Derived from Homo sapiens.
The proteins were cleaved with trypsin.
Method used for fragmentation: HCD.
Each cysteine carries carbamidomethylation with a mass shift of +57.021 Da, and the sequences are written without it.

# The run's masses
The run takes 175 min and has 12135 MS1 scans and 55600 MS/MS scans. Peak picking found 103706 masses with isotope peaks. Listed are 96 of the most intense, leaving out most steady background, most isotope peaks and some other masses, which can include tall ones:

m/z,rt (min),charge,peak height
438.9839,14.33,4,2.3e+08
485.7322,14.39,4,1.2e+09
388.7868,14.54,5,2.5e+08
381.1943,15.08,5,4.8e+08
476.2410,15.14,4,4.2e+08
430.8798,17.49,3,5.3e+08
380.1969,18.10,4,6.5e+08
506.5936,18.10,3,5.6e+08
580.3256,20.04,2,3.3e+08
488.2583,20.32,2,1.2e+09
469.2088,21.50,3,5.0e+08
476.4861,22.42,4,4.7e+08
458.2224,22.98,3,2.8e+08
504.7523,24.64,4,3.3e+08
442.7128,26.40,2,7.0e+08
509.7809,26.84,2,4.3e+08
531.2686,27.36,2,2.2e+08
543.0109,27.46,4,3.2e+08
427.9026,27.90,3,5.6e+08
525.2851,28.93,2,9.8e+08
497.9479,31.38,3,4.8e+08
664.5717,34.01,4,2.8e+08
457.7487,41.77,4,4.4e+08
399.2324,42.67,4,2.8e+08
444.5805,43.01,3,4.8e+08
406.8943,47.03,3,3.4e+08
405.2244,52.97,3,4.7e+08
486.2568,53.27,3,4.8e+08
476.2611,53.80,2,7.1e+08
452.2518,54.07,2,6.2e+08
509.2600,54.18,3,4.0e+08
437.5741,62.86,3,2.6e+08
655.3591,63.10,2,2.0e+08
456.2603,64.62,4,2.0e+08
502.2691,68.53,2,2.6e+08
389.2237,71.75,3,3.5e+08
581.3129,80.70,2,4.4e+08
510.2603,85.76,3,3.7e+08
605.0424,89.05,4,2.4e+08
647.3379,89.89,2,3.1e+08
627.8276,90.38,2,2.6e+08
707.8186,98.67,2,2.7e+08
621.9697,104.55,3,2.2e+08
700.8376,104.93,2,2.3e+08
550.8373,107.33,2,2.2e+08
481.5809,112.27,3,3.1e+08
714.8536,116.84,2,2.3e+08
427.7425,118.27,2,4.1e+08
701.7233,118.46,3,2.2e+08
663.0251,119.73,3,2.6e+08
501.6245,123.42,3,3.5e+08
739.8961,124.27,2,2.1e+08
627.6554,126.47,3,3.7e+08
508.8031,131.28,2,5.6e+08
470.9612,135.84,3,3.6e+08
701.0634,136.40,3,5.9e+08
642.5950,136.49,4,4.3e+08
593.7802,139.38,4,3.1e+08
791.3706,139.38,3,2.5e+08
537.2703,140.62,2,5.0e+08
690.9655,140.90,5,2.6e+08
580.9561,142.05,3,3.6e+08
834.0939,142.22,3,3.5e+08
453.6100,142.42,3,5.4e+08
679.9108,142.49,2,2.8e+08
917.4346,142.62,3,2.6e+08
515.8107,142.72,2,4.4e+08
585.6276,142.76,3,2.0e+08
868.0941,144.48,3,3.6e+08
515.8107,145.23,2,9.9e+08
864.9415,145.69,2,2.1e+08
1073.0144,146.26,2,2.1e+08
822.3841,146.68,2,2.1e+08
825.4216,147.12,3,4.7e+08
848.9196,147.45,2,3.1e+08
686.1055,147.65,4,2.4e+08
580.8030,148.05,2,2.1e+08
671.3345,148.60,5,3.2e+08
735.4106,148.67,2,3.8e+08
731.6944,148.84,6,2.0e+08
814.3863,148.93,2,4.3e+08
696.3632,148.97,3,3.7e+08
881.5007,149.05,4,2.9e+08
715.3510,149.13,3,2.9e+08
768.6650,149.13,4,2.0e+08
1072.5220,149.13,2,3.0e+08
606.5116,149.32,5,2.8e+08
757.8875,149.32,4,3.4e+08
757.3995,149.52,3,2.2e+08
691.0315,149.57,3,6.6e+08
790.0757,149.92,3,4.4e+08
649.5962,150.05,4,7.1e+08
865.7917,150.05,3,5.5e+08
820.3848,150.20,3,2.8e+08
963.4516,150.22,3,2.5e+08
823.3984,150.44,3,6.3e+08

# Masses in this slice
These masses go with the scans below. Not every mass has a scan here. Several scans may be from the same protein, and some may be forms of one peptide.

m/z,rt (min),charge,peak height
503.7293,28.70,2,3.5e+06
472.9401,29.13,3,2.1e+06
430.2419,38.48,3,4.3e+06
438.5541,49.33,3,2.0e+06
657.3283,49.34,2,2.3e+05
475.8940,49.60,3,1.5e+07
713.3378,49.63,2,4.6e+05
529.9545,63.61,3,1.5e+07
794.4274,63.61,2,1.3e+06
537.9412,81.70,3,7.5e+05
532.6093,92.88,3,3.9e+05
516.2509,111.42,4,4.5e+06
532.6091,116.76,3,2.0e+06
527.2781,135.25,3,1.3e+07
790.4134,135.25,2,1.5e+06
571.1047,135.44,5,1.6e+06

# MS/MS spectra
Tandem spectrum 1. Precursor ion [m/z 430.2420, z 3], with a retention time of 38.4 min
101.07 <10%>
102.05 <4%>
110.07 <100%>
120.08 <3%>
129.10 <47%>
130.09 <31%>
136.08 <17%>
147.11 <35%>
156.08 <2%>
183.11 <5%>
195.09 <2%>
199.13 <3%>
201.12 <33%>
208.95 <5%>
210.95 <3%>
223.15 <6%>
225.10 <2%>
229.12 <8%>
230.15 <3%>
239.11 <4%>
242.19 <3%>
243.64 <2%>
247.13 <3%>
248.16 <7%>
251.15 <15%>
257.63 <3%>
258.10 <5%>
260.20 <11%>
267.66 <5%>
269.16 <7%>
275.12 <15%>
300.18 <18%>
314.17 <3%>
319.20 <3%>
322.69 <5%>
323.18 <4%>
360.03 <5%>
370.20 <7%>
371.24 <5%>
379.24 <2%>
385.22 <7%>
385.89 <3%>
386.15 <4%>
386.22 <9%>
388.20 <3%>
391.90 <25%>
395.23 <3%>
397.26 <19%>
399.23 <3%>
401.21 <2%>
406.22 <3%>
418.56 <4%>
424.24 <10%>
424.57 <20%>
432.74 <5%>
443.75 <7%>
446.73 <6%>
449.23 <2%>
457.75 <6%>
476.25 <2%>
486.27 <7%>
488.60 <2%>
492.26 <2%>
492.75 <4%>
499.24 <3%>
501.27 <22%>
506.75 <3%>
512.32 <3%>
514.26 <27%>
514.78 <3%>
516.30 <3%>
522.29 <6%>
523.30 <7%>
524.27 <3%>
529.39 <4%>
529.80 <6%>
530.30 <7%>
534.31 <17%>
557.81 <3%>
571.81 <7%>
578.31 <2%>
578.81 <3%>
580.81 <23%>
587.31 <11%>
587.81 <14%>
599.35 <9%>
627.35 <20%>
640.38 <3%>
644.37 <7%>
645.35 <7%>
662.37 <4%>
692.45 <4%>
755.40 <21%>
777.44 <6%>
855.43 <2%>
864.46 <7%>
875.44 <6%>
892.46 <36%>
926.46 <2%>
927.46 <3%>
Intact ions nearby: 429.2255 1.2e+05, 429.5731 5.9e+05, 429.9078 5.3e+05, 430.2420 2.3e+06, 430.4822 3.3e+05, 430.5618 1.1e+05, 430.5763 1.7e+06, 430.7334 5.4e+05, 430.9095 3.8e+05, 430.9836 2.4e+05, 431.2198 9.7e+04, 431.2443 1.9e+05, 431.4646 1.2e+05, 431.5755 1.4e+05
Matches:
  DLREIQHHLK 0.99
From: Endophilin-A1 (SH3GL2, Q99962)
Fragment ions:
| m/z | ion |
|---|---|
| 101.07 | imm Q |
| 102.05 | imm E |
| 110.07 | imm H |
| 129.10 | y(1)-H2O+ |
| 130.09 | y(1)-NH3+ |
| 147.11 | y(1)+ |
| 199.13 | y(3)++ |
| 201.12 | a(2)+ |
| 223.15 | internal HL-CO |
| 229.12 | b(2)+ |
| 242.19 | y(2)-H2O+ |
| 247.13 | internal HH-CO |
| 251.15 | internal HL |
| 257.63 | b(4)++ |
| 260.20 | y(2)+ |
| 267.66 | y(4)++ |
| 275.12 | internal HH |
| 323.18 | y(5)-NH3++ |
| 379.24 | y(3)-H2O+ |
| 385.22 | b(3)+ |
| 391.90 | y(9)+++ |
| 397.26 | y(3)+ |
| 399.23 | internal LRE |
| 424.24 | precursor-H2O+++ |
| 424.57 | precursor-NH3+++ |
| 443.75 | y(7)-H2O++ |
| 446.73 | b(7)++ |
| 486.27 | a(4)+ |
| 506.75 | b(8)-NH3++ |
| 512.32 | internal LREI |
| 514.26 | b(4)+ |
| 522.29 | y(8)-NH3++ |
| 534.31 | y(4)+ |
| 571.81 | b(9)++ |
| 599.35 | a(5)+ |
| 627.35 | b(5)+ |
| 645.35 | y(5)-NH3+ |
| 662.37 | y(5)+ |
| 755.40 | b(6)+ |
| 864.46 | a(7)+ |
| 875.44 | b(7)-NH3+ |
| 892.46 | b(7)+ |

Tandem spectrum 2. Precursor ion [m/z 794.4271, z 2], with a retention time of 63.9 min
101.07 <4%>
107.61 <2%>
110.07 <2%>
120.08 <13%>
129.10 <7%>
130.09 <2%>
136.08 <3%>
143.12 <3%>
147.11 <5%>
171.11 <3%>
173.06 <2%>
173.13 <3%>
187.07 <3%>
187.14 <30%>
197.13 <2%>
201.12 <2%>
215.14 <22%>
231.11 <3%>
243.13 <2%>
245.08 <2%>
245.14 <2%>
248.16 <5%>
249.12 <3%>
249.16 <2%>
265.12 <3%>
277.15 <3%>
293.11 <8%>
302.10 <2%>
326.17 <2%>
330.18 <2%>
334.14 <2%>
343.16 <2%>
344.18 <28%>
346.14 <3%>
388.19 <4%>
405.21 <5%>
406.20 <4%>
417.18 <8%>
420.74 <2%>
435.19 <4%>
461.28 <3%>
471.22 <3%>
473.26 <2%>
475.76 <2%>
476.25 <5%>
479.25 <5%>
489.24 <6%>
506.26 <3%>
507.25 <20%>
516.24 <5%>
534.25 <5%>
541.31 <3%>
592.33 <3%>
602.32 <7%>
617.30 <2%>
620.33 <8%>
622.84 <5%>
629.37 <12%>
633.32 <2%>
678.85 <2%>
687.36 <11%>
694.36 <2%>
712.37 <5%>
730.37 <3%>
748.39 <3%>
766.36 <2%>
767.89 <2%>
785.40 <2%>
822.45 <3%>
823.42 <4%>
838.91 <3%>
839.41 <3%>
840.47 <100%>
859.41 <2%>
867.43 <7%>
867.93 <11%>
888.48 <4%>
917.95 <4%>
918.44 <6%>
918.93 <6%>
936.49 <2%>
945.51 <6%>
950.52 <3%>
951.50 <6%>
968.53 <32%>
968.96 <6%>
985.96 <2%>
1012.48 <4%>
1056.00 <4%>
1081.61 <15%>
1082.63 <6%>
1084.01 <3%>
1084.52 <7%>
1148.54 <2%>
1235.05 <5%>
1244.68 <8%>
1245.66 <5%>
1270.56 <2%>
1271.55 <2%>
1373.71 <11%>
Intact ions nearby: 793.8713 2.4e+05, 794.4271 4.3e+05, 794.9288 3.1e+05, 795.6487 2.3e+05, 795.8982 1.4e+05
Matches:
  TIEYLQPNPASRAK 0.99
From: Endophilin-A1 (SH3GL2, Q99962) (or a close relative)
Fragment ions:
| m/z | ion |
|---|---|
| 101.07 | imm Q |
| 129.10 | y(1)-H2O+ |
| 130.09 | y(1)-NH3+ |
| 136.08 | imm Y |
| 147.11 | y(1)+ |
| 187.14 | a(2)+ |
| 197.13 | b(2)-H2O+ |
| 201.12 | y(2)-NH3+ |
| 215.14 | b(2)+ |
| 243.13 | internal IE |
| 249.16 | internal YL-CO |
| 265.12 | internal EY-CO |
| 277.15 | internal YL |
| 293.11 | internal EY |
| 326.17 | b(3)-H2O+ |
| 344.18 | b(3)+ |
| 388.19 | internal IEY-H2O |
| 405.21 | internal YLQ |
| 406.20 | internal IEY |
| 420.74 | y(8)++ |
| 461.28 | y(4)+ |
| 475.76 | y(9)-H2O++ |
| 476.25 | y(9)-NH3++ |
| 479.25 | a(4)+ |
| 489.24 | b(4)-H2O+ |
| 507.25 | b(4)+ |
| 534.25 | internal EYLQ |
| 541.31 | y(10)++ |
| 592.33 | a(5)+ |
| 602.32 | b(5)-H2O+ |
| 620.33 | b(5)+ |
| 622.84 | y(11)++ |
| 629.37 | y(6)+ |
| 678.85 | y(12)-NH3++ |
| 687.36 | y(12)++ |
| 712.37 | b(13)-H2O++ |
| 730.37 | b(6)-H2O+ |
| 748.39 | b(6)+ |
| 822.45 | y(8)-H2O+ |
| 840.47 | y(8)+ |
| 950.52 | y(9)-H2O+ |
| 951.50 | y(9)-NH3+ |
| 968.53 | y(9)+ |
| 1081.61 | y(10)+ |
| 1244.68 | y(11)+ |
| 1373.71 | y(12)+ |

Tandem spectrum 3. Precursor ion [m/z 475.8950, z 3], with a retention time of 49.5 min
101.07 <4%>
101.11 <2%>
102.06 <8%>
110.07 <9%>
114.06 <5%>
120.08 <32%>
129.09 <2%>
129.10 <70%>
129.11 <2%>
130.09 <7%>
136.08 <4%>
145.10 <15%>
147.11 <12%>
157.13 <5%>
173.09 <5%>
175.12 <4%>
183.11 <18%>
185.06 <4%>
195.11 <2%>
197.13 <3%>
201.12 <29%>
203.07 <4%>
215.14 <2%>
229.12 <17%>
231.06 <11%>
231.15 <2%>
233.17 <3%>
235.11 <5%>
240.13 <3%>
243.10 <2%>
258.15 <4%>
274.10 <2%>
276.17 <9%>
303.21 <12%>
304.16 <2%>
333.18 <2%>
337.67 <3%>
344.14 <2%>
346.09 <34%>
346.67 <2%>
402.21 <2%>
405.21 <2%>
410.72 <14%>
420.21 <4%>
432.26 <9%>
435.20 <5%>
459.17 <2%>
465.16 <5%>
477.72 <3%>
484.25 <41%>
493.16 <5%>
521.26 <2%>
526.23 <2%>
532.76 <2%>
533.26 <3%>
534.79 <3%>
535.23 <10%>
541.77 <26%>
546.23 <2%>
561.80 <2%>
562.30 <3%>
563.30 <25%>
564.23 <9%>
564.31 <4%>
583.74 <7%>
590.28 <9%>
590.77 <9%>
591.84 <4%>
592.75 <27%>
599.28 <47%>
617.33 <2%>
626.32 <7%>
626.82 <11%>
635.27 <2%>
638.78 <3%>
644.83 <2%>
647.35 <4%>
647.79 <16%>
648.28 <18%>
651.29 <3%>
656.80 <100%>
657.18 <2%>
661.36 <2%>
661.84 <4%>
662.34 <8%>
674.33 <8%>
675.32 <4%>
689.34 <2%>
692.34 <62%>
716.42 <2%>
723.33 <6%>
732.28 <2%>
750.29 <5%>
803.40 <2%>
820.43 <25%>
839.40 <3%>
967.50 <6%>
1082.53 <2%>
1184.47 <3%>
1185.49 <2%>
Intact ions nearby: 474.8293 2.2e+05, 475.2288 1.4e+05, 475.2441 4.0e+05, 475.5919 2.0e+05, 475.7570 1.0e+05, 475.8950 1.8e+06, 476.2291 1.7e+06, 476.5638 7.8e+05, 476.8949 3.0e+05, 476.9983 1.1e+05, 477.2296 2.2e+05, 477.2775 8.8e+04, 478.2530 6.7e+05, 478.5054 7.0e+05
Matches:
  LDDDFKEMERK 0.99
From: Endophilin-A1 (SH3GL2, Q99962)
Fragment ions:
| m/z | ion |
|---|---|
| 101.11 | imm K |
| 102.06 | imm E |
| 120.08 | imm F |
| 129.10 | y(1)-H2O+ |
| 129.11 | imm R |
| 130.09 | y(1)-NH3+ |
| 147.11 | y(1)+ |
| 201.12 | a(2)+ |
| 203.07 | internal DD-CO |
| 229.12 | b(2)+ |
| 231.06 | internal DD |
| 240.13 | internal KE-H2O |
| 258.15 | internal KE |
| 276.17 | internal FK |
| 303.21 | y(2)+ |
| 337.67 | y(5)-H2O++ |
| 344.14 | b(3)+ |
| 346.09 | internal DDD |
| 346.67 | y(5)++ |
| 402.21 | y(6)-NH3++ |
| 405.21 | internal FKE |
| 410.72 | y(6)++ |
| 432.26 | y(3)+ |
| 459.17 | b(4)+ |
| 484.25 | y(7)++ |
| 493.16 | internal DDDF |
| 532.76 | y(8)-H2O++ |
| 533.26 | y(8)-NH3++ |
| 541.77 | y(8)++ |
| 563.30 | y(4)+ |
| 590.28 | y(9)-H2O++ |
| 590.77 | y(9)-NH3++ |
| 599.28 | y(9)++ |
| 647.79 | y(10)-H2O++ |
| 648.28 | y(10)-NH3++ |
| 656.80 | y(10)++ |
| 674.33 | y(5)-H2O+ |
| 675.32 | y(5)-NH3+ |
| 692.34 | y(5)+ |
| 803.40 | y(6)-NH3+ |
| 820.43 | y(6)+ |
| 967.50 | y(7)+ |
| 1082.53 | y(8)+ |

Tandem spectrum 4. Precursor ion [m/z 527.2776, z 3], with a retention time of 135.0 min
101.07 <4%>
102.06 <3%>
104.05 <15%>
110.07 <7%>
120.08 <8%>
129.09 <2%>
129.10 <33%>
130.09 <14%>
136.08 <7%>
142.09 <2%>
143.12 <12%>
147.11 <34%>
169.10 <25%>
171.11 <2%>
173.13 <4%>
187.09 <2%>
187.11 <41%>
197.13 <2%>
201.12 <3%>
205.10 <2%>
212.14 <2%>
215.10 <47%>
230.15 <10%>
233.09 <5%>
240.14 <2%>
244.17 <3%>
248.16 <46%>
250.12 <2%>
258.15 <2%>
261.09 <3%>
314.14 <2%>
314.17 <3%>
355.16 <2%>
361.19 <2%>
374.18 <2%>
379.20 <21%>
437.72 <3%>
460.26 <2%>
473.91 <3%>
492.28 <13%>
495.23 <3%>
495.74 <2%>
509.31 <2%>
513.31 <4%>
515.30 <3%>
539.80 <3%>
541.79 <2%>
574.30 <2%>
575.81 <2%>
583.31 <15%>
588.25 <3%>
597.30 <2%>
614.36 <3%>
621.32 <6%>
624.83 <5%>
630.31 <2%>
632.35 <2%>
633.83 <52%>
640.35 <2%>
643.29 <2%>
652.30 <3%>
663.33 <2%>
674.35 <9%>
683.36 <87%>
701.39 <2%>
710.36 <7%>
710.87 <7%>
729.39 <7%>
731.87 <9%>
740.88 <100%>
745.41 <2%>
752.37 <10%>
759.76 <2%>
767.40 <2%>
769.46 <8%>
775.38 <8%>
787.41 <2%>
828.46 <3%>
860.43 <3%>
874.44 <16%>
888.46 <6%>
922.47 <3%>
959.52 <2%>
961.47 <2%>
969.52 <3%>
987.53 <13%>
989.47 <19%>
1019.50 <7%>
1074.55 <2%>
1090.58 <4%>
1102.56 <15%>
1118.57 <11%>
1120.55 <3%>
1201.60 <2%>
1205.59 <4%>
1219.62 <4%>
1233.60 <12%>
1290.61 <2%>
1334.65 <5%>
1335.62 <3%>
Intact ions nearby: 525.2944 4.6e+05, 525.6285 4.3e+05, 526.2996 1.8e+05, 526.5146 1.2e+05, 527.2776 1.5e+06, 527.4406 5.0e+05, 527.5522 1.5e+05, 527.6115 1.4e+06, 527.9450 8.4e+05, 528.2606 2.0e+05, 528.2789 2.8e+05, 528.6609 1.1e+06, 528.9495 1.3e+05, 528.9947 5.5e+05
Matches:
  VDVTSRAVMEIMTK 0.99
From: Endophilin-A1 (SH3GL2, Q99962)
Fragment ions:
| m/z | ion |
|---|---|
| 104.05 | imm M |
| 129.10 | y(1)-H2O+ |
| 130.09 | y(1)-NH3+ |
| 143.12 | internal AV-CO |
| 147.11 | y(1)+ |
| 171.11 | internal AV |
| 173.13 | internal VT-CO |
| 187.11 | a(2)+ |
| 201.12 | internal VT |
| 205.10 | internal MT-CO |
| 215.10 | b(2)+ |
| 230.15 | y(2)-H2O+ |
| 233.09 | internal MT |
| 248.16 | y(2)+ |
| 261.09 | internal ME |
| 314.17 | b(3)+ |
| 361.19 | y(3)-H2O+ |
| 379.20 | y(3)+ |
| 492.28 | y(4)+ |
| 539.80 | y(9)++ |
| 574.30 | y(10)-H2O++ |
| 583.31 | y(10)++ |
| 621.32 | y(5)+ |
| 624.83 | y(11)-H2O++ |
| 633.83 | y(11)++ |
| 674.35 | y(12)-H2O++ |
| 683.36 | y(12)++ |
| 729.39 | b(7)+ |
| 731.87 | y(13)-H2O++ |
| 740.88 | y(13)++ |
| 752.37 | y(6)+ |
| 828.46 | b(8)+ |
| 922.47 | y(8)+ |

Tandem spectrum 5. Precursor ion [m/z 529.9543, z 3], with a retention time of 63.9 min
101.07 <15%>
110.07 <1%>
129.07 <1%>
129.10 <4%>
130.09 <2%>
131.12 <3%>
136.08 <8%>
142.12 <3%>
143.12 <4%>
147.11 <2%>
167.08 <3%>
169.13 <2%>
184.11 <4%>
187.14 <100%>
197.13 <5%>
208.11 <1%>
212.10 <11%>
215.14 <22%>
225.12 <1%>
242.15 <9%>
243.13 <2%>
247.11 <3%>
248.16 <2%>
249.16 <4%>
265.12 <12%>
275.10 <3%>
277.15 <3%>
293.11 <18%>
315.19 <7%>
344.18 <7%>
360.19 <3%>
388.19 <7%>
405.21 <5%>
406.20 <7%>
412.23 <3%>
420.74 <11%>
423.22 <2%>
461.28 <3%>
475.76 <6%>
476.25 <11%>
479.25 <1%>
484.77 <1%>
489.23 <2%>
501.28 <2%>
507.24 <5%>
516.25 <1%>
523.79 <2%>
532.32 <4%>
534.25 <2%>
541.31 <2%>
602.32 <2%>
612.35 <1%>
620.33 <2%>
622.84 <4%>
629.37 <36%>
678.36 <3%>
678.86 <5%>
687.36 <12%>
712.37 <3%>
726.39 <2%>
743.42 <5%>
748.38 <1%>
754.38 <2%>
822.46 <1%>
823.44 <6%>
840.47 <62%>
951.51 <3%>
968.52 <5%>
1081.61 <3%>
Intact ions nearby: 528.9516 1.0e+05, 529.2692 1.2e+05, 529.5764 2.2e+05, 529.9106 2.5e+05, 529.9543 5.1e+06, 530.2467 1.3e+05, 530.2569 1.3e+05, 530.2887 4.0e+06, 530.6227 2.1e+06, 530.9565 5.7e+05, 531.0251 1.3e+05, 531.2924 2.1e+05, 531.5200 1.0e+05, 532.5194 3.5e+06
The same neutral mass as scan 2, in a different charge state and at about the same time. Shared peaks include that scan's y(6)+, y(8)+, y(8)++, y(9)+, y(10)+, y(10)++, y(11)++ and y(12)++.
Matches:
  TIEYLQPNPASRAK 0.99
From: Endophilin-A1 (SH3GL2, Q99962) (or a close relative)
Fragment ions:
| m/z | ion |
|---|---|
| 101.07 | imm Q |
| 129.10 | y(1)-H2O+ |
| 130.09 | y(1)-NH3+ |
| 136.08 | imm Y |
| 147.11 | y(1)+ |
| 184.11 | internal PN-CO |
| 187.14 | a(2)+ |
| 197.13 | b(2)-H2O+ |
| 212.10 | internal PN |
| 215.14 | b(2)+ |
| 225.12 | internal IE-H2O |
| 242.15 | internal LQ |
| 243.13 | internal IE |
| 249.16 | internal YL-CO |
| 265.12 | internal EY-CO |
| 275.10 | internal EY-H2O |
| 277.15 | internal YL |
| 293.11 | internal EY |
| 315.19 | y(6)++ |
| 344.18 | b(3)+ |
| 388.19 | internal IEY-H2O |
| 405.21 | internal YLQ |
| 406.20 | internal IEY |
| 412.23 | y(8)-NH3++ |
| 420.74 | y(8)++ |
| 461.28 | y(4)+ |
| 475.76 | y(9)-H2O++ |
| 476.25 | y(9)-NH3++ |
| 479.25 | a(4)+ |
| 484.77 | y(9)++ |
| 489.23 | b(4)-H2O+ |
| 507.24 | b(4)+ |
| 532.32 | y(5)+ |
| 534.25 | internal EYLQ |
| 541.31 | y(10)++ |
| 602.32 | b(5)-H2O+ |
| 612.35 | y(6)-NH3+ |
| 620.33 | b(5)+ |
| 622.84 | y(11)++ |
| 629.37 | y(6)+ |
| 678.36 | y(12)-H2O++ |
| 678.86 | y(12)-H2O++ isotope |
| 687.36 | y(12)++ |
| 712.37 | b(13)-H2O++ |
| 726.39 | y(7)-NH3+ |
| 743.42 | y(7)+ |
| 748.38 | b(6)+ |
| 822.46 | y(8)-H2O+ |
| 823.44 | y(8)-NH3+ |
| 840.47 | y(8)+ |
| 951.51 | y(9)-NH3+ |
| 968.52 | y(9)+ |
| 1081.61 | y(10)+ |

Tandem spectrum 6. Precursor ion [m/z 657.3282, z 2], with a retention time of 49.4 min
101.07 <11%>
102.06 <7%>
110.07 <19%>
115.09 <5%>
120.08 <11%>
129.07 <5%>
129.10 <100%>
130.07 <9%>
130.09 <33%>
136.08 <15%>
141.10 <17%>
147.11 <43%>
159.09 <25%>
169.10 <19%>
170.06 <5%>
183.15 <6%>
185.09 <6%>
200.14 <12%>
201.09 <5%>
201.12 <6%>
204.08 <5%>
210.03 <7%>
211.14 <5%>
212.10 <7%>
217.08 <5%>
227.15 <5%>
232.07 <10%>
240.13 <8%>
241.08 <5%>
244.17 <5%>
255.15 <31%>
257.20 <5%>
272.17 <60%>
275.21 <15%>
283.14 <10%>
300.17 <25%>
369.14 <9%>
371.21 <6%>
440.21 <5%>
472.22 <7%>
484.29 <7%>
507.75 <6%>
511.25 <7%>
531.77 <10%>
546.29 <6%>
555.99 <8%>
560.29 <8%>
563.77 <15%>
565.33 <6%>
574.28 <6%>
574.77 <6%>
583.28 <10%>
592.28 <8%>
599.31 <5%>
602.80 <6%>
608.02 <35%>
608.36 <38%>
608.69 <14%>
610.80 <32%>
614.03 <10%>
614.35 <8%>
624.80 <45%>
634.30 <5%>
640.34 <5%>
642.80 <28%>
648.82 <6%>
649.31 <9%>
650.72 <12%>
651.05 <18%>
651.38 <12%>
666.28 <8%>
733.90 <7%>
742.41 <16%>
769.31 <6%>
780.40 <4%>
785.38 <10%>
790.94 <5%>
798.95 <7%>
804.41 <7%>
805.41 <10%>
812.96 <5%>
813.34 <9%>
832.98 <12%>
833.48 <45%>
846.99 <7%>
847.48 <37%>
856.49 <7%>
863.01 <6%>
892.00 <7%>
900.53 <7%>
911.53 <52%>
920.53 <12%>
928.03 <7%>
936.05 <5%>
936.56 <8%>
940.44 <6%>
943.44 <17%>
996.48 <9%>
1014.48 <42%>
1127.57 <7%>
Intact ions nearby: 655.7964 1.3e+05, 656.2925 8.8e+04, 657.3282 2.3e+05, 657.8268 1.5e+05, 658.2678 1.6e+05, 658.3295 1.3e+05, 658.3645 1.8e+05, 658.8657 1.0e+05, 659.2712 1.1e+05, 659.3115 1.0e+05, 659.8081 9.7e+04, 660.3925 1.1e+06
Matches:
  WLASAADDHTVK 0.99
From: Katanin p80 WD40 repeat-containing subunit B1 (KATNB1, Q9BVA0)
Fragment ions:
| m/z | ion |
|---|---|
| 110.07 | imm H |
| 129.10 | y(1)-H2O+ |
| 130.09 | y(1)-NH3+ |
| 147.11 | y(1)+ |
| 159.09 | imm W |
| 272.17 | a(2)+ |
| 300.17 | b(2)+ |
| 371.21 | b(3)+ |
| 472.22 | y(9)++ |
| 484.29 | y(4)+ |
| 507.75 | y(10)++ |
| 599.31 | y(5)+ |
| 648.82 | precursor-NH3++ |
| 785.38 | y(7)+ |
| 943.44 | y(9)+ |
| 996.48 | y(10)-H2O+ |
| 1014.48 | y(10)+ |
| 1127.57 | y(11)+ |

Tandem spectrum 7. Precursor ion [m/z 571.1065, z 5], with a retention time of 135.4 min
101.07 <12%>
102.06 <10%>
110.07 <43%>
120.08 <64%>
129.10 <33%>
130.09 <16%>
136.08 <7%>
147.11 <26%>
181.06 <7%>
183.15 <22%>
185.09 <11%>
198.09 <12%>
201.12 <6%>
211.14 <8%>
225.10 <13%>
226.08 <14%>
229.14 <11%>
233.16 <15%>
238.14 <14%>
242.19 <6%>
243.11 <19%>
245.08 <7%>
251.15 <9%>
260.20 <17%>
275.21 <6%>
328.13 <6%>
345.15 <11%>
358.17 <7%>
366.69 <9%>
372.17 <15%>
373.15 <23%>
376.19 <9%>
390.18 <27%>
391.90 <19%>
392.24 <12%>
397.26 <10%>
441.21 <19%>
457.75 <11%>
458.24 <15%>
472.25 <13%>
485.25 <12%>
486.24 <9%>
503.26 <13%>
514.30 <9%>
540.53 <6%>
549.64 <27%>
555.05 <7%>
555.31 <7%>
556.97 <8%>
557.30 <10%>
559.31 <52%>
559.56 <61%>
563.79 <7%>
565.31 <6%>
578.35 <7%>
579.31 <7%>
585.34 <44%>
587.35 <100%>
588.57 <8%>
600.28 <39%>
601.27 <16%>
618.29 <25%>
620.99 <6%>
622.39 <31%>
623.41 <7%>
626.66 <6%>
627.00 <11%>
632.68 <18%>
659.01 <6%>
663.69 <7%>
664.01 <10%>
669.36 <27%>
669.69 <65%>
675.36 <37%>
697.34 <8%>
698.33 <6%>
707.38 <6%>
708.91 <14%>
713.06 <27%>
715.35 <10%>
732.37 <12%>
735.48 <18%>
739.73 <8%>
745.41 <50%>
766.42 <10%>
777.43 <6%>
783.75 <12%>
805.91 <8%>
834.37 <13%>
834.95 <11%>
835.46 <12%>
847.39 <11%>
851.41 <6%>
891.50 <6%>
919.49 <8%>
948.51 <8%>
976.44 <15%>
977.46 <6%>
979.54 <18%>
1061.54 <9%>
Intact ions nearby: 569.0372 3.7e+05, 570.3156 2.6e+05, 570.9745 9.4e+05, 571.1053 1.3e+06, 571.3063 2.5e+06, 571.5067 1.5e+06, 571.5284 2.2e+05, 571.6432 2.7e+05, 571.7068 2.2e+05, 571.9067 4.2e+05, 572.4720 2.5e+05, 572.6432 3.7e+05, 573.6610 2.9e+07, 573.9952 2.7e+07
Against scan 1, the neutral mass is about 1562.79 Da heavier. The peaks in common include scan 1's y(1)+, y(2)+, y(3)+ and y(9)+++.
Matches:
  QNFIDPLQNLHDKDLREIQHHLK 0.99
From: Endophilin-A1 (SH3GL2, Q99962)
Fragment ions:
| m/z | ion |
|---|---|
| 101.07 | a(1)+ |
| 102.06 | imm E |
| 110.07 | imm H |
| 120.08 | imm F |
| 129.10 | y(1)-H2O+ |
| 130.09 | y(1)-NH3+ |
| 147.11 | y(1)+ |
| 183.15 | internal PL-CO |
| 211.14 | internal PL |
| 225.10 | b(2)-H2O+ |
| 226.08 | b(2)-NH3+ |
| 242.19 | y(2)-H2O+ |
| 243.11 | b(2)+ |
| 251.15 | internal LH |
| 260.20 | y(2)+ |
| 372.17 | b(3)-H2O+ |
| 373.15 | b(3)-NH3+ |
| 376.19 | internal FID |
| 390.18 | b(3)+ |
| 391.90 | y(9)+++ |
| 397.26 | y(3)+ |
| 485.25 | b(4)-H2O+ |
| 486.24 | b(4)-NH3+ |
| 503.26 | b(4)+ |
| 556.97 | y(13)+++ |
| 587.35 | y(9)++ |
| 600.28 | b(5)-H2O+ |
| 618.29 | b(5)+ |
| 632.68 | y(15)+++ |
| 675.36 | y(16)+++ |
| 708.91 | y(11)++ |
| 713.06 | y(17)+++ |
| 715.35 | b(6)+ |
| 745.41 | y(18)+++ |
| 766.42 | y(12)++ |
| 783.75 | y(19)+++ |
| 834.95 | y(13)++ |
| 891.50 | y(14)++ |
| 948.51 | y(15)++ |

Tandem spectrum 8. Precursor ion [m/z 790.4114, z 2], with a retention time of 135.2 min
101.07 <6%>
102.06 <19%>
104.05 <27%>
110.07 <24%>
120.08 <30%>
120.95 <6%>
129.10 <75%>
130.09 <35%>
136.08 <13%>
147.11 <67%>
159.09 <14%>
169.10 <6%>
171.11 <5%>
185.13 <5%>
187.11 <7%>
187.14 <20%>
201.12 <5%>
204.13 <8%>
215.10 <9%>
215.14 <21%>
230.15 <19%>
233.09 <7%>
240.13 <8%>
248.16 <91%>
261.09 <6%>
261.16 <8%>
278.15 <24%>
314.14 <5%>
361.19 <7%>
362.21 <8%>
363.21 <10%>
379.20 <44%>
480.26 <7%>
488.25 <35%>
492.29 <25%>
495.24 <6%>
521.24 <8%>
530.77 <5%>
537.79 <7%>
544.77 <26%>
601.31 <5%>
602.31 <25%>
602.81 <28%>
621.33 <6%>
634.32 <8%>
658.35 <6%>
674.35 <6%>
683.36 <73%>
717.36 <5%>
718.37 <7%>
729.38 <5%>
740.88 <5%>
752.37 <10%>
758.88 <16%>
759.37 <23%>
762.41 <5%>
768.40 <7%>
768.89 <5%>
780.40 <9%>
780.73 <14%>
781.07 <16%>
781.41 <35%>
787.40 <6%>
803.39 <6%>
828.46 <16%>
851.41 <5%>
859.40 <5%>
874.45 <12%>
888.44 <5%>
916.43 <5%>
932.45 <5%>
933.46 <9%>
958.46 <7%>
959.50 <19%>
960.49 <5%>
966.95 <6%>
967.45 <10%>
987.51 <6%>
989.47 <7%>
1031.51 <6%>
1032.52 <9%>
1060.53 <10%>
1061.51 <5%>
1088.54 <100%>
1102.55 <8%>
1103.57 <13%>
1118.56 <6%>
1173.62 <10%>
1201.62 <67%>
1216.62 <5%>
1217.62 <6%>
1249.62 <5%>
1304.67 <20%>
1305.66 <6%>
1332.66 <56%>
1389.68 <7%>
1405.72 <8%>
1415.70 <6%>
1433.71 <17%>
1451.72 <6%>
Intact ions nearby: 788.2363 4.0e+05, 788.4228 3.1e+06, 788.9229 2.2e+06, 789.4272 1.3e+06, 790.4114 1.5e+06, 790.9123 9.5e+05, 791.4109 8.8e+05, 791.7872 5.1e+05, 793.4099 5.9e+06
Same neutral mass as scan 4, in a different charge state and at about the same time. Shared peaks include that scan's y(1)+, y(2)+, y(3)+, y(4)+, y(5)+, y(6)+, y(12)++ and y(13)++.
Matches:
  VDVTSRAVMEIMTK 0.99
From: Endophilin-A1 (SH3GL2, Q99962)
Fragment ions:
| m/z | ion |
|---|---|
| 102.06 | imm E |
| 104.05 | imm M |
| 129.10 | y(1)-H2O+ |
| 130.09 | y(1)-NH3+ |
| 147.11 | y(1)+ |
| 171.11 | internal AV |
| 187.11 | a(2)+ |
| 201.12 | internal VT |
| 215.10 | b(2)+ |
| 230.15 | y(2)-H2O+ |
| 233.09 | internal MT |
| 248.16 | y(2)+ |
| 261.09 | internal ME |
| 361.19 | y(3)-H2O+ |
| 379.20 | y(3)+ |
| 480.26 | b(9)++ |
| 492.29 | y(4)+ |
| 544.77 | b(10)++ |
| 601.31 | b(11)++ |
| 621.33 | y(5)+ |
| 658.35 | b(6)+ |
| 683.36 | y(12)++ |
| 717.36 | b(13)++ |
| 729.38 | b(7)+ |
| 740.88 | y(13)++ |
| 752.37 | y(6)+ |
| 781.41 | precursor-H2O++ |
| 828.46 | b(8)+ |
| 959.50 | b(9)+ |
| 1088.54 | b(10)+ |
| 1173.62 | a(11)+ |
| 1201.62 | b(11)+ |
| 1249.62 | y(11)-NH3+ |
| 1304.67 | a(12)+ |
| 1332.66 | b(12)+ |
| 1405.72 | a(13)+ |
| 1415.70 | b(13)-H2O+ |
| 1433.71 | b(13)+ |

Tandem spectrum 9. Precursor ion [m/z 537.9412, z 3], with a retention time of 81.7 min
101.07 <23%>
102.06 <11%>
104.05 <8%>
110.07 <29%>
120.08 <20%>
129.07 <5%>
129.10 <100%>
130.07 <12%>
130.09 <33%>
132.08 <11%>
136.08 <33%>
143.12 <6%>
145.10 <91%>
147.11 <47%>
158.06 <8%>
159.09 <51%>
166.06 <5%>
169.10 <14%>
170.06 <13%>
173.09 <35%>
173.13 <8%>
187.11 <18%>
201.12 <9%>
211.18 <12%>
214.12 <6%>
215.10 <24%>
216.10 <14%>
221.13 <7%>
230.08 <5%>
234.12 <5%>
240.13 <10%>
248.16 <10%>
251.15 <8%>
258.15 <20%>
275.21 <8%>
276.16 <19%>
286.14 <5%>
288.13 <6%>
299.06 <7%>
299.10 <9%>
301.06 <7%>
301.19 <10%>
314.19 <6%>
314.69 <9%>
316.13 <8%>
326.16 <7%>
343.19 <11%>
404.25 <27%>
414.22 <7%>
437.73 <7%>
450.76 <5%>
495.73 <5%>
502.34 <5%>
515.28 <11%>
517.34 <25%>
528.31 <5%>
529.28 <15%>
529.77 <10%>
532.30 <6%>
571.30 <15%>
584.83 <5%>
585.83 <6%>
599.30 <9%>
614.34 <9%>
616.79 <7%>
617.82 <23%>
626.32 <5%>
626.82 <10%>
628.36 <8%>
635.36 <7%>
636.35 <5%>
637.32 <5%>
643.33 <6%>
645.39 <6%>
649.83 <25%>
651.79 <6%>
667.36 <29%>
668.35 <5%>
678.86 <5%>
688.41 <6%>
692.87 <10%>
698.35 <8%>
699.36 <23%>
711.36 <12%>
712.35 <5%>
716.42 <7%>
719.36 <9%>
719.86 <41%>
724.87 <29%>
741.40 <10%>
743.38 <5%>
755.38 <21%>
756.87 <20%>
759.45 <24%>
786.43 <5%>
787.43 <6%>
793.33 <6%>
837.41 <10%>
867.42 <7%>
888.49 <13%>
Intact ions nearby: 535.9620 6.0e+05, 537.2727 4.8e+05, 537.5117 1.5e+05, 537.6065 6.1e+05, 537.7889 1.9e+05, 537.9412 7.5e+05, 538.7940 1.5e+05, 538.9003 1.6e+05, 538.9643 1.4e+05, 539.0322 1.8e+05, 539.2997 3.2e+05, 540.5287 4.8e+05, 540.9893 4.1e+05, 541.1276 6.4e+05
Compared with scan 4, this peptide measures about 31.99 Da heavier. Recurring here: that scan's b(2)+, y(1)+ and y(2)+. Shifted by that mass, divided by the ion's charge: that scan's y(10)++ to 599.30, y(11)++ to 649.83, y(12)++ to 699.36, y(13)++ to 756.87.
Matches:
  VDVTSRAVM(ox)EIM(ox)TK 0.99
From: Endophilin-A1 (SH3GL2, Q99962)
Fragment ions:
| m/z | ion |
|---|---|
| 102.06 | imm E |
| 104.05 | imm M |
| 129.10 | y(1)-H2O+ |
| 130.09 | y(1)-NH3+ |
| 147.11 | y(1)+ |
| 187.11 | a(2)+ |
| 215.10 | b(2)+ |
| 248.16 | y(2)+ |
| 599.30 | y(10)++ |
| 617.82 | y(11)-CH4SO++ |
| 637.32 | y(5)+ |
| 649.83 | y(11)++ |
| 667.36 | y(12)-CH4SO++ |
| 699.36 | y(12)++ |
| 724.87 | y(13)-CH4SO++ |
| 756.87 | y(13)++ |

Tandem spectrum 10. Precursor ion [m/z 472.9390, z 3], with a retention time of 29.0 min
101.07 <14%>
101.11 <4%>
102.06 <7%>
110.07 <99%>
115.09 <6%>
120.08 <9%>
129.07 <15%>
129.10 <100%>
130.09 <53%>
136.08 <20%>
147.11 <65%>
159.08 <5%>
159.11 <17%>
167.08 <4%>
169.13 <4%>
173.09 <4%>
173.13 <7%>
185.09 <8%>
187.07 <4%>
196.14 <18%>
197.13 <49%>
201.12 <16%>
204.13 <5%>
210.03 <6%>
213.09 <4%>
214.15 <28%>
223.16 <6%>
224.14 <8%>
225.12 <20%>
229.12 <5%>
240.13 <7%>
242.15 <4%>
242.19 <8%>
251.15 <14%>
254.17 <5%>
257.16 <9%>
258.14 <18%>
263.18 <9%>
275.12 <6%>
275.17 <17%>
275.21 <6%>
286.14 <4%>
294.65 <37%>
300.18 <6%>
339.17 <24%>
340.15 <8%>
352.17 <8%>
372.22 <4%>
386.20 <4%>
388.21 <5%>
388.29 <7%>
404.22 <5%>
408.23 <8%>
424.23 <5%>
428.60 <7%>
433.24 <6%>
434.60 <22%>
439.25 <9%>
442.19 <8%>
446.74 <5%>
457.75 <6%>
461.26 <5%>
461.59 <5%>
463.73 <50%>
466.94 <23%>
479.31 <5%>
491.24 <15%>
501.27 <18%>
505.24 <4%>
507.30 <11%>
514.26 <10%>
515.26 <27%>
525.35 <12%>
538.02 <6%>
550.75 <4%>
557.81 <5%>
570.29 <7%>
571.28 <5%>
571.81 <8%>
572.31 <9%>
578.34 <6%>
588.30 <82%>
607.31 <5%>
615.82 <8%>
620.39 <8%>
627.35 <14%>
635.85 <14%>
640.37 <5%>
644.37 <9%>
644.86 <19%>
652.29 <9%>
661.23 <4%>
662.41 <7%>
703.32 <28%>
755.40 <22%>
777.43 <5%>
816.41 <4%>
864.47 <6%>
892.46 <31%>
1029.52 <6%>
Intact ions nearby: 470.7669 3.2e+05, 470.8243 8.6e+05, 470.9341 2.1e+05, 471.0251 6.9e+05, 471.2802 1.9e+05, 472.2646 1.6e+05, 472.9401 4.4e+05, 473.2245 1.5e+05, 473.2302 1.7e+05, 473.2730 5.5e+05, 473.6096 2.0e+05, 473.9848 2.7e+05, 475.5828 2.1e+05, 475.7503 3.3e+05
Relative to scan 1, the neutral mass is about 128.09 Da heavier. Shared peaks include scan 1's b(2)+, b(4)+, b(5)+, b(6)+, b(7)+, b(7)++, b(9)++ and y(1)+. Shifted by that mass, divided by the ion's charge: that scan's y(2)+ to 388.29 (y(3)+ here), y(3)+ to 525.35 (y(4)+ here), y(3)++ to 263.18 (y(4)++ here), y(4)+ to 662.41 (y(5)+ here), y(9)+++ to 434.60 (y(10)+++ here).
Matches:
  DLREIQHHLKK 0.99
From: Endophilin-A1 (SH3GL2, Q99962)
Fragment ions:
| m/z | ion |
|---|---|
| 101.07 | imm Q |
| 101.11 | imm K |
| 102.06 | imm E |
| 110.07 | imm H |
| 129.10 | y(1)-H2O+ |
| 130.09 | y(1)-NH3+ |
| 147.11 | y(1)+ |
| 201.12 | a(2)+ |
| 229.12 | b(2)+ |
| 263.18 | y(4)++ |
| 275.21 | y(2)+ |
| 388.21 | internal HHL |
| 388.29 | y(3)+ |
| 434.60 | y(10)+++ |
| 446.74 | b(7)++ |
| 466.94 | precursor-H2O+++ |
| 514.26 | b(4)+ |
| 515.26 | b(8)++ |
| 525.35 | y(4)+ |
| 571.81 | b(9)++ |
| 572.31 | b(9)++ isotope |
| 627.35 | b(5)+ |
| 635.85 | b(10)++ |
| 662.41 | y(5)+ |
| 755.40 | b(6)+ |
| 864.47 | a(7)+ |
| 892.46 | b(7)+ |
| 1029.52 | b(8)+ |

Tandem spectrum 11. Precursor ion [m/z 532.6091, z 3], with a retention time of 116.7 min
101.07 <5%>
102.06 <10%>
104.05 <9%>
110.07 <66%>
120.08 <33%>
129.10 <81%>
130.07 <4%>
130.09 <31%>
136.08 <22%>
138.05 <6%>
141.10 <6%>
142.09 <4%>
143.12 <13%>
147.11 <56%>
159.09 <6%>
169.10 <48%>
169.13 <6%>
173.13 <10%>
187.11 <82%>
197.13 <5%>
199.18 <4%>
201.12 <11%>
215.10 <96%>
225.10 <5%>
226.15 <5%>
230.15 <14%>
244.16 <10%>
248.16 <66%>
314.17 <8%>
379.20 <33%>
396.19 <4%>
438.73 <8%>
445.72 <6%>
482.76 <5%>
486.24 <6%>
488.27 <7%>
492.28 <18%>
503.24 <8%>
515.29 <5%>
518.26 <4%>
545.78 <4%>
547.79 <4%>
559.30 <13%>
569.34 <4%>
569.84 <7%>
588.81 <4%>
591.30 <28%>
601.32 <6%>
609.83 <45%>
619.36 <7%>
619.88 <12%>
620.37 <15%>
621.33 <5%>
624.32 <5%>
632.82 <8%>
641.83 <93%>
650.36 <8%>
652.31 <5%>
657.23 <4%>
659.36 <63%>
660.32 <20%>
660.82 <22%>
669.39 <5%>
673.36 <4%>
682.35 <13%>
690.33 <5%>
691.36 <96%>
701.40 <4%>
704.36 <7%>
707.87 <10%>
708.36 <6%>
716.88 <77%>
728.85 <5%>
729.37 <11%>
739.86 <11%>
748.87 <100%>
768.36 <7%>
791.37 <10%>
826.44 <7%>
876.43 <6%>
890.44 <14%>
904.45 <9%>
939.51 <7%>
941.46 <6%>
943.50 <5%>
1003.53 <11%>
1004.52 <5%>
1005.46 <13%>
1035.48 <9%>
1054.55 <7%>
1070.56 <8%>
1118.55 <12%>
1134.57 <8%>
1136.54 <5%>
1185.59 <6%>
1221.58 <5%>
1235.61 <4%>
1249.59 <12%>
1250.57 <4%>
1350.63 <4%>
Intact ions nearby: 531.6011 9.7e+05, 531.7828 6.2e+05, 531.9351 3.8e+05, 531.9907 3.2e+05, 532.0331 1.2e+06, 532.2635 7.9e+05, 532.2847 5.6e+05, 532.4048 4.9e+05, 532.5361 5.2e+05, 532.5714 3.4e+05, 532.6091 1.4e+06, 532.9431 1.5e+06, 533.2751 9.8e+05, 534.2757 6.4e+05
Against scan 9, this peptide measures about 16.00 Da lighter. Recurring here: that scan's b(2)+, y(1)+ and y(2)+. Moved by the same mass, divided by the ion's charge: scan 9's y(5)+ to 621.33, y(10)++ to 591.30, y(11)++ to 641.83, y(12)++ to 691.36, y(13)++ to 748.87.
Matches:
  VDVTSRAVM(ox)EIMTK 0.99
From: Endophilin-A1 (SH3GL2, Q99962)
Fragment ions:
| m/z | ion |
|---|---|
| 102.06 | imm E |
| 104.05 | imm M |
| 129.10 | y(1)-H2O+ |
| 130.09 | y(1)-NH3+ |
| 147.11 | y(1)+ |
| 173.13 | internal VT-CO |
| 187.11 | a(2)+ |
| 201.12 | internal VT |
| 215.10 | b(2)+ |
| 230.15 | y(2)-H2O+ |
| 248.16 | y(2)+ |
| 314.17 | b(3)+ |
| 379.20 | y(3)+ |
| 492.28 | y(4)+ |
| 547.79 | y(9)++ |
| 559.30 | y(10)-CH4SO++ |
| 591.30 | y(10)++ |
| 609.83 | y(11)-CH4SO++ |
| 621.33 | y(5)+ |
| 632.82 | y(11)-H2O++ |
| 641.83 | y(11)++ |
| 659.36 | y(12)-CH4SO++ |
| 682.35 | y(12)-H2O++ |
| 691.36 | y(12)++ |
| 704.36 | y(6)-CH4SO+ |
| 716.88 | y(13)-CH4SO++ |
| 739.86 | y(13)-H2O++ |
| 748.87 | y(13)++ |
| 768.36 | y(6)+ |

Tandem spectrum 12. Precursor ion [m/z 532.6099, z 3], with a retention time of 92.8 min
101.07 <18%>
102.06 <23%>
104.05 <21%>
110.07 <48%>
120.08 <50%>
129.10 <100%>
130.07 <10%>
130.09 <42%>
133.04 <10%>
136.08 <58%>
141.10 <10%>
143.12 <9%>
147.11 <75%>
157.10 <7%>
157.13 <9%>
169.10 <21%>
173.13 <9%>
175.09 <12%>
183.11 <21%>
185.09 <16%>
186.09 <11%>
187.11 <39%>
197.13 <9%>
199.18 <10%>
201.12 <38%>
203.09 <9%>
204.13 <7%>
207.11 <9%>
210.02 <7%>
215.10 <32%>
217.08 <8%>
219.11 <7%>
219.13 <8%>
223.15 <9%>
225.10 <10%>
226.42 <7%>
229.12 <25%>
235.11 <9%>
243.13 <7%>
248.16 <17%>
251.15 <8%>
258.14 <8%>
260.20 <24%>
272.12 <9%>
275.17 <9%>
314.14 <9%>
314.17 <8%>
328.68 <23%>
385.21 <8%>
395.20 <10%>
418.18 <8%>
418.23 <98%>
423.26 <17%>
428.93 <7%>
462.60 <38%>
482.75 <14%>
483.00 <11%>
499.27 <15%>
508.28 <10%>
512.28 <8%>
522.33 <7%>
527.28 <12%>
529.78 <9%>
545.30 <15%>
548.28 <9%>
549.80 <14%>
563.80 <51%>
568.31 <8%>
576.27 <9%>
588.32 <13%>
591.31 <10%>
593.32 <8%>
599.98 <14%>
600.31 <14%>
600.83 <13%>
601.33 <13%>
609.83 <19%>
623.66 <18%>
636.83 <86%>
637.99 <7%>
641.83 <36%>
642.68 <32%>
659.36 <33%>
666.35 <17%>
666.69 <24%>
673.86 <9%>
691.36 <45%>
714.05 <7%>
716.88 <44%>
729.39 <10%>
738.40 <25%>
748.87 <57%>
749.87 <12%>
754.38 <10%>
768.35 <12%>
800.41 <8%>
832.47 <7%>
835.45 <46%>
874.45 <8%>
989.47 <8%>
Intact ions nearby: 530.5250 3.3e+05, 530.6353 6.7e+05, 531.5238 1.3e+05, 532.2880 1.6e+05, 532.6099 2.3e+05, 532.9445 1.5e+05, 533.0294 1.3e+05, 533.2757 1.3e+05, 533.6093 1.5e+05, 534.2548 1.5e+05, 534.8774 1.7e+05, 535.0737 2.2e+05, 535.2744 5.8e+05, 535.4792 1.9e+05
The same precursor as scan 11, but 24 min earlier. A modification may sit on another residue here, which would move the fragments between the two sites. Recurring here: scan 11's b(2)+, b(3)+, y(1)+, y(2)+, y(6)+, y(11)++, y(12)++ and y(13)++.
Matches:
  VDVTSRAVMEIM(ox)TK 0.95
From: Endophilin-A1 (SH3GL2, Q99962)
Fragment ions:
| m/z | ion |
|---|---|
| 102.06 | imm E |
| 104.05 | imm M |
| 129.10 | y(1)-H2O+ |
| 130.09 | y(1)-NH3+ |
| 147.11 | y(1)+ |
| 187.11 | a(2)+ |
| 215.10 | b(2)+ |
| 248.16 | y(2)+ |
| 314.17 | b(3)+ |
| 395.20 | y(3)+ |
| 508.28 | y(4)+ |
| 609.83 | y(11)-CH4SO++ |
| 641.83 | y(11)++ |
| 659.36 | y(12)-CH4SO++ |
| 691.36 | y(12)++ |
| 716.88 | y(13)-CH4SO++ |
| 729.39 | b(7)+ |
| 748.87 | y(13)++ |
| 768.35 | y(6)+ |

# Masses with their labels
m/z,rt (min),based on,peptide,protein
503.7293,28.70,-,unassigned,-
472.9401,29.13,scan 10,DLREIQHHLKK,SH3GL2
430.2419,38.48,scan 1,DLREIQHHLK,SH3GL2
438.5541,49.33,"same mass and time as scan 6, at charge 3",WLASAADDHTVK,KATNB1
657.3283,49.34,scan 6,WLASAADDHTVK,KATNB1
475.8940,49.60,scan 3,LDDDFKEMERK,SH3GL2
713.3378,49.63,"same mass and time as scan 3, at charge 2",LDDDFKEMERK,SH3GL2
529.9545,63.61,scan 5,TIEYLQPNPASRAK,SH3GL2 (or a close relative)
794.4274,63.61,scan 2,TIEYLQPNPASRAK,SH3GL2 (or a close relative)
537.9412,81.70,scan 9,VDVTSRAVM(ox)EIM(ox)TK,SH3GL2
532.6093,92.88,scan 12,VDVTSRAVMEIM(ox)TK,SH3GL2
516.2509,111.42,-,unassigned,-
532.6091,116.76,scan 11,VDVTSRAVM(ox)EIMTK,SH3GL2
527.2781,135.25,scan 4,VDVTSRAVMEIMTK,SH3GL2
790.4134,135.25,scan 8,VDVTSRAVMEIMTK,SH3GL2
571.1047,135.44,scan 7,QNFIDPLQNLHDKDLREIQHHLK,SH3GL2

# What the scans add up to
- Scans 1, 2, 3, 4, 5, 7, 8, 9, 10, 11 and 12: 6 peptides of Endophilin-A1 (SH3GL2, Q99962). These scans cover residues 29-67 and 137-160 of its 352 residues. 1 of the peptides could also come from a close relative.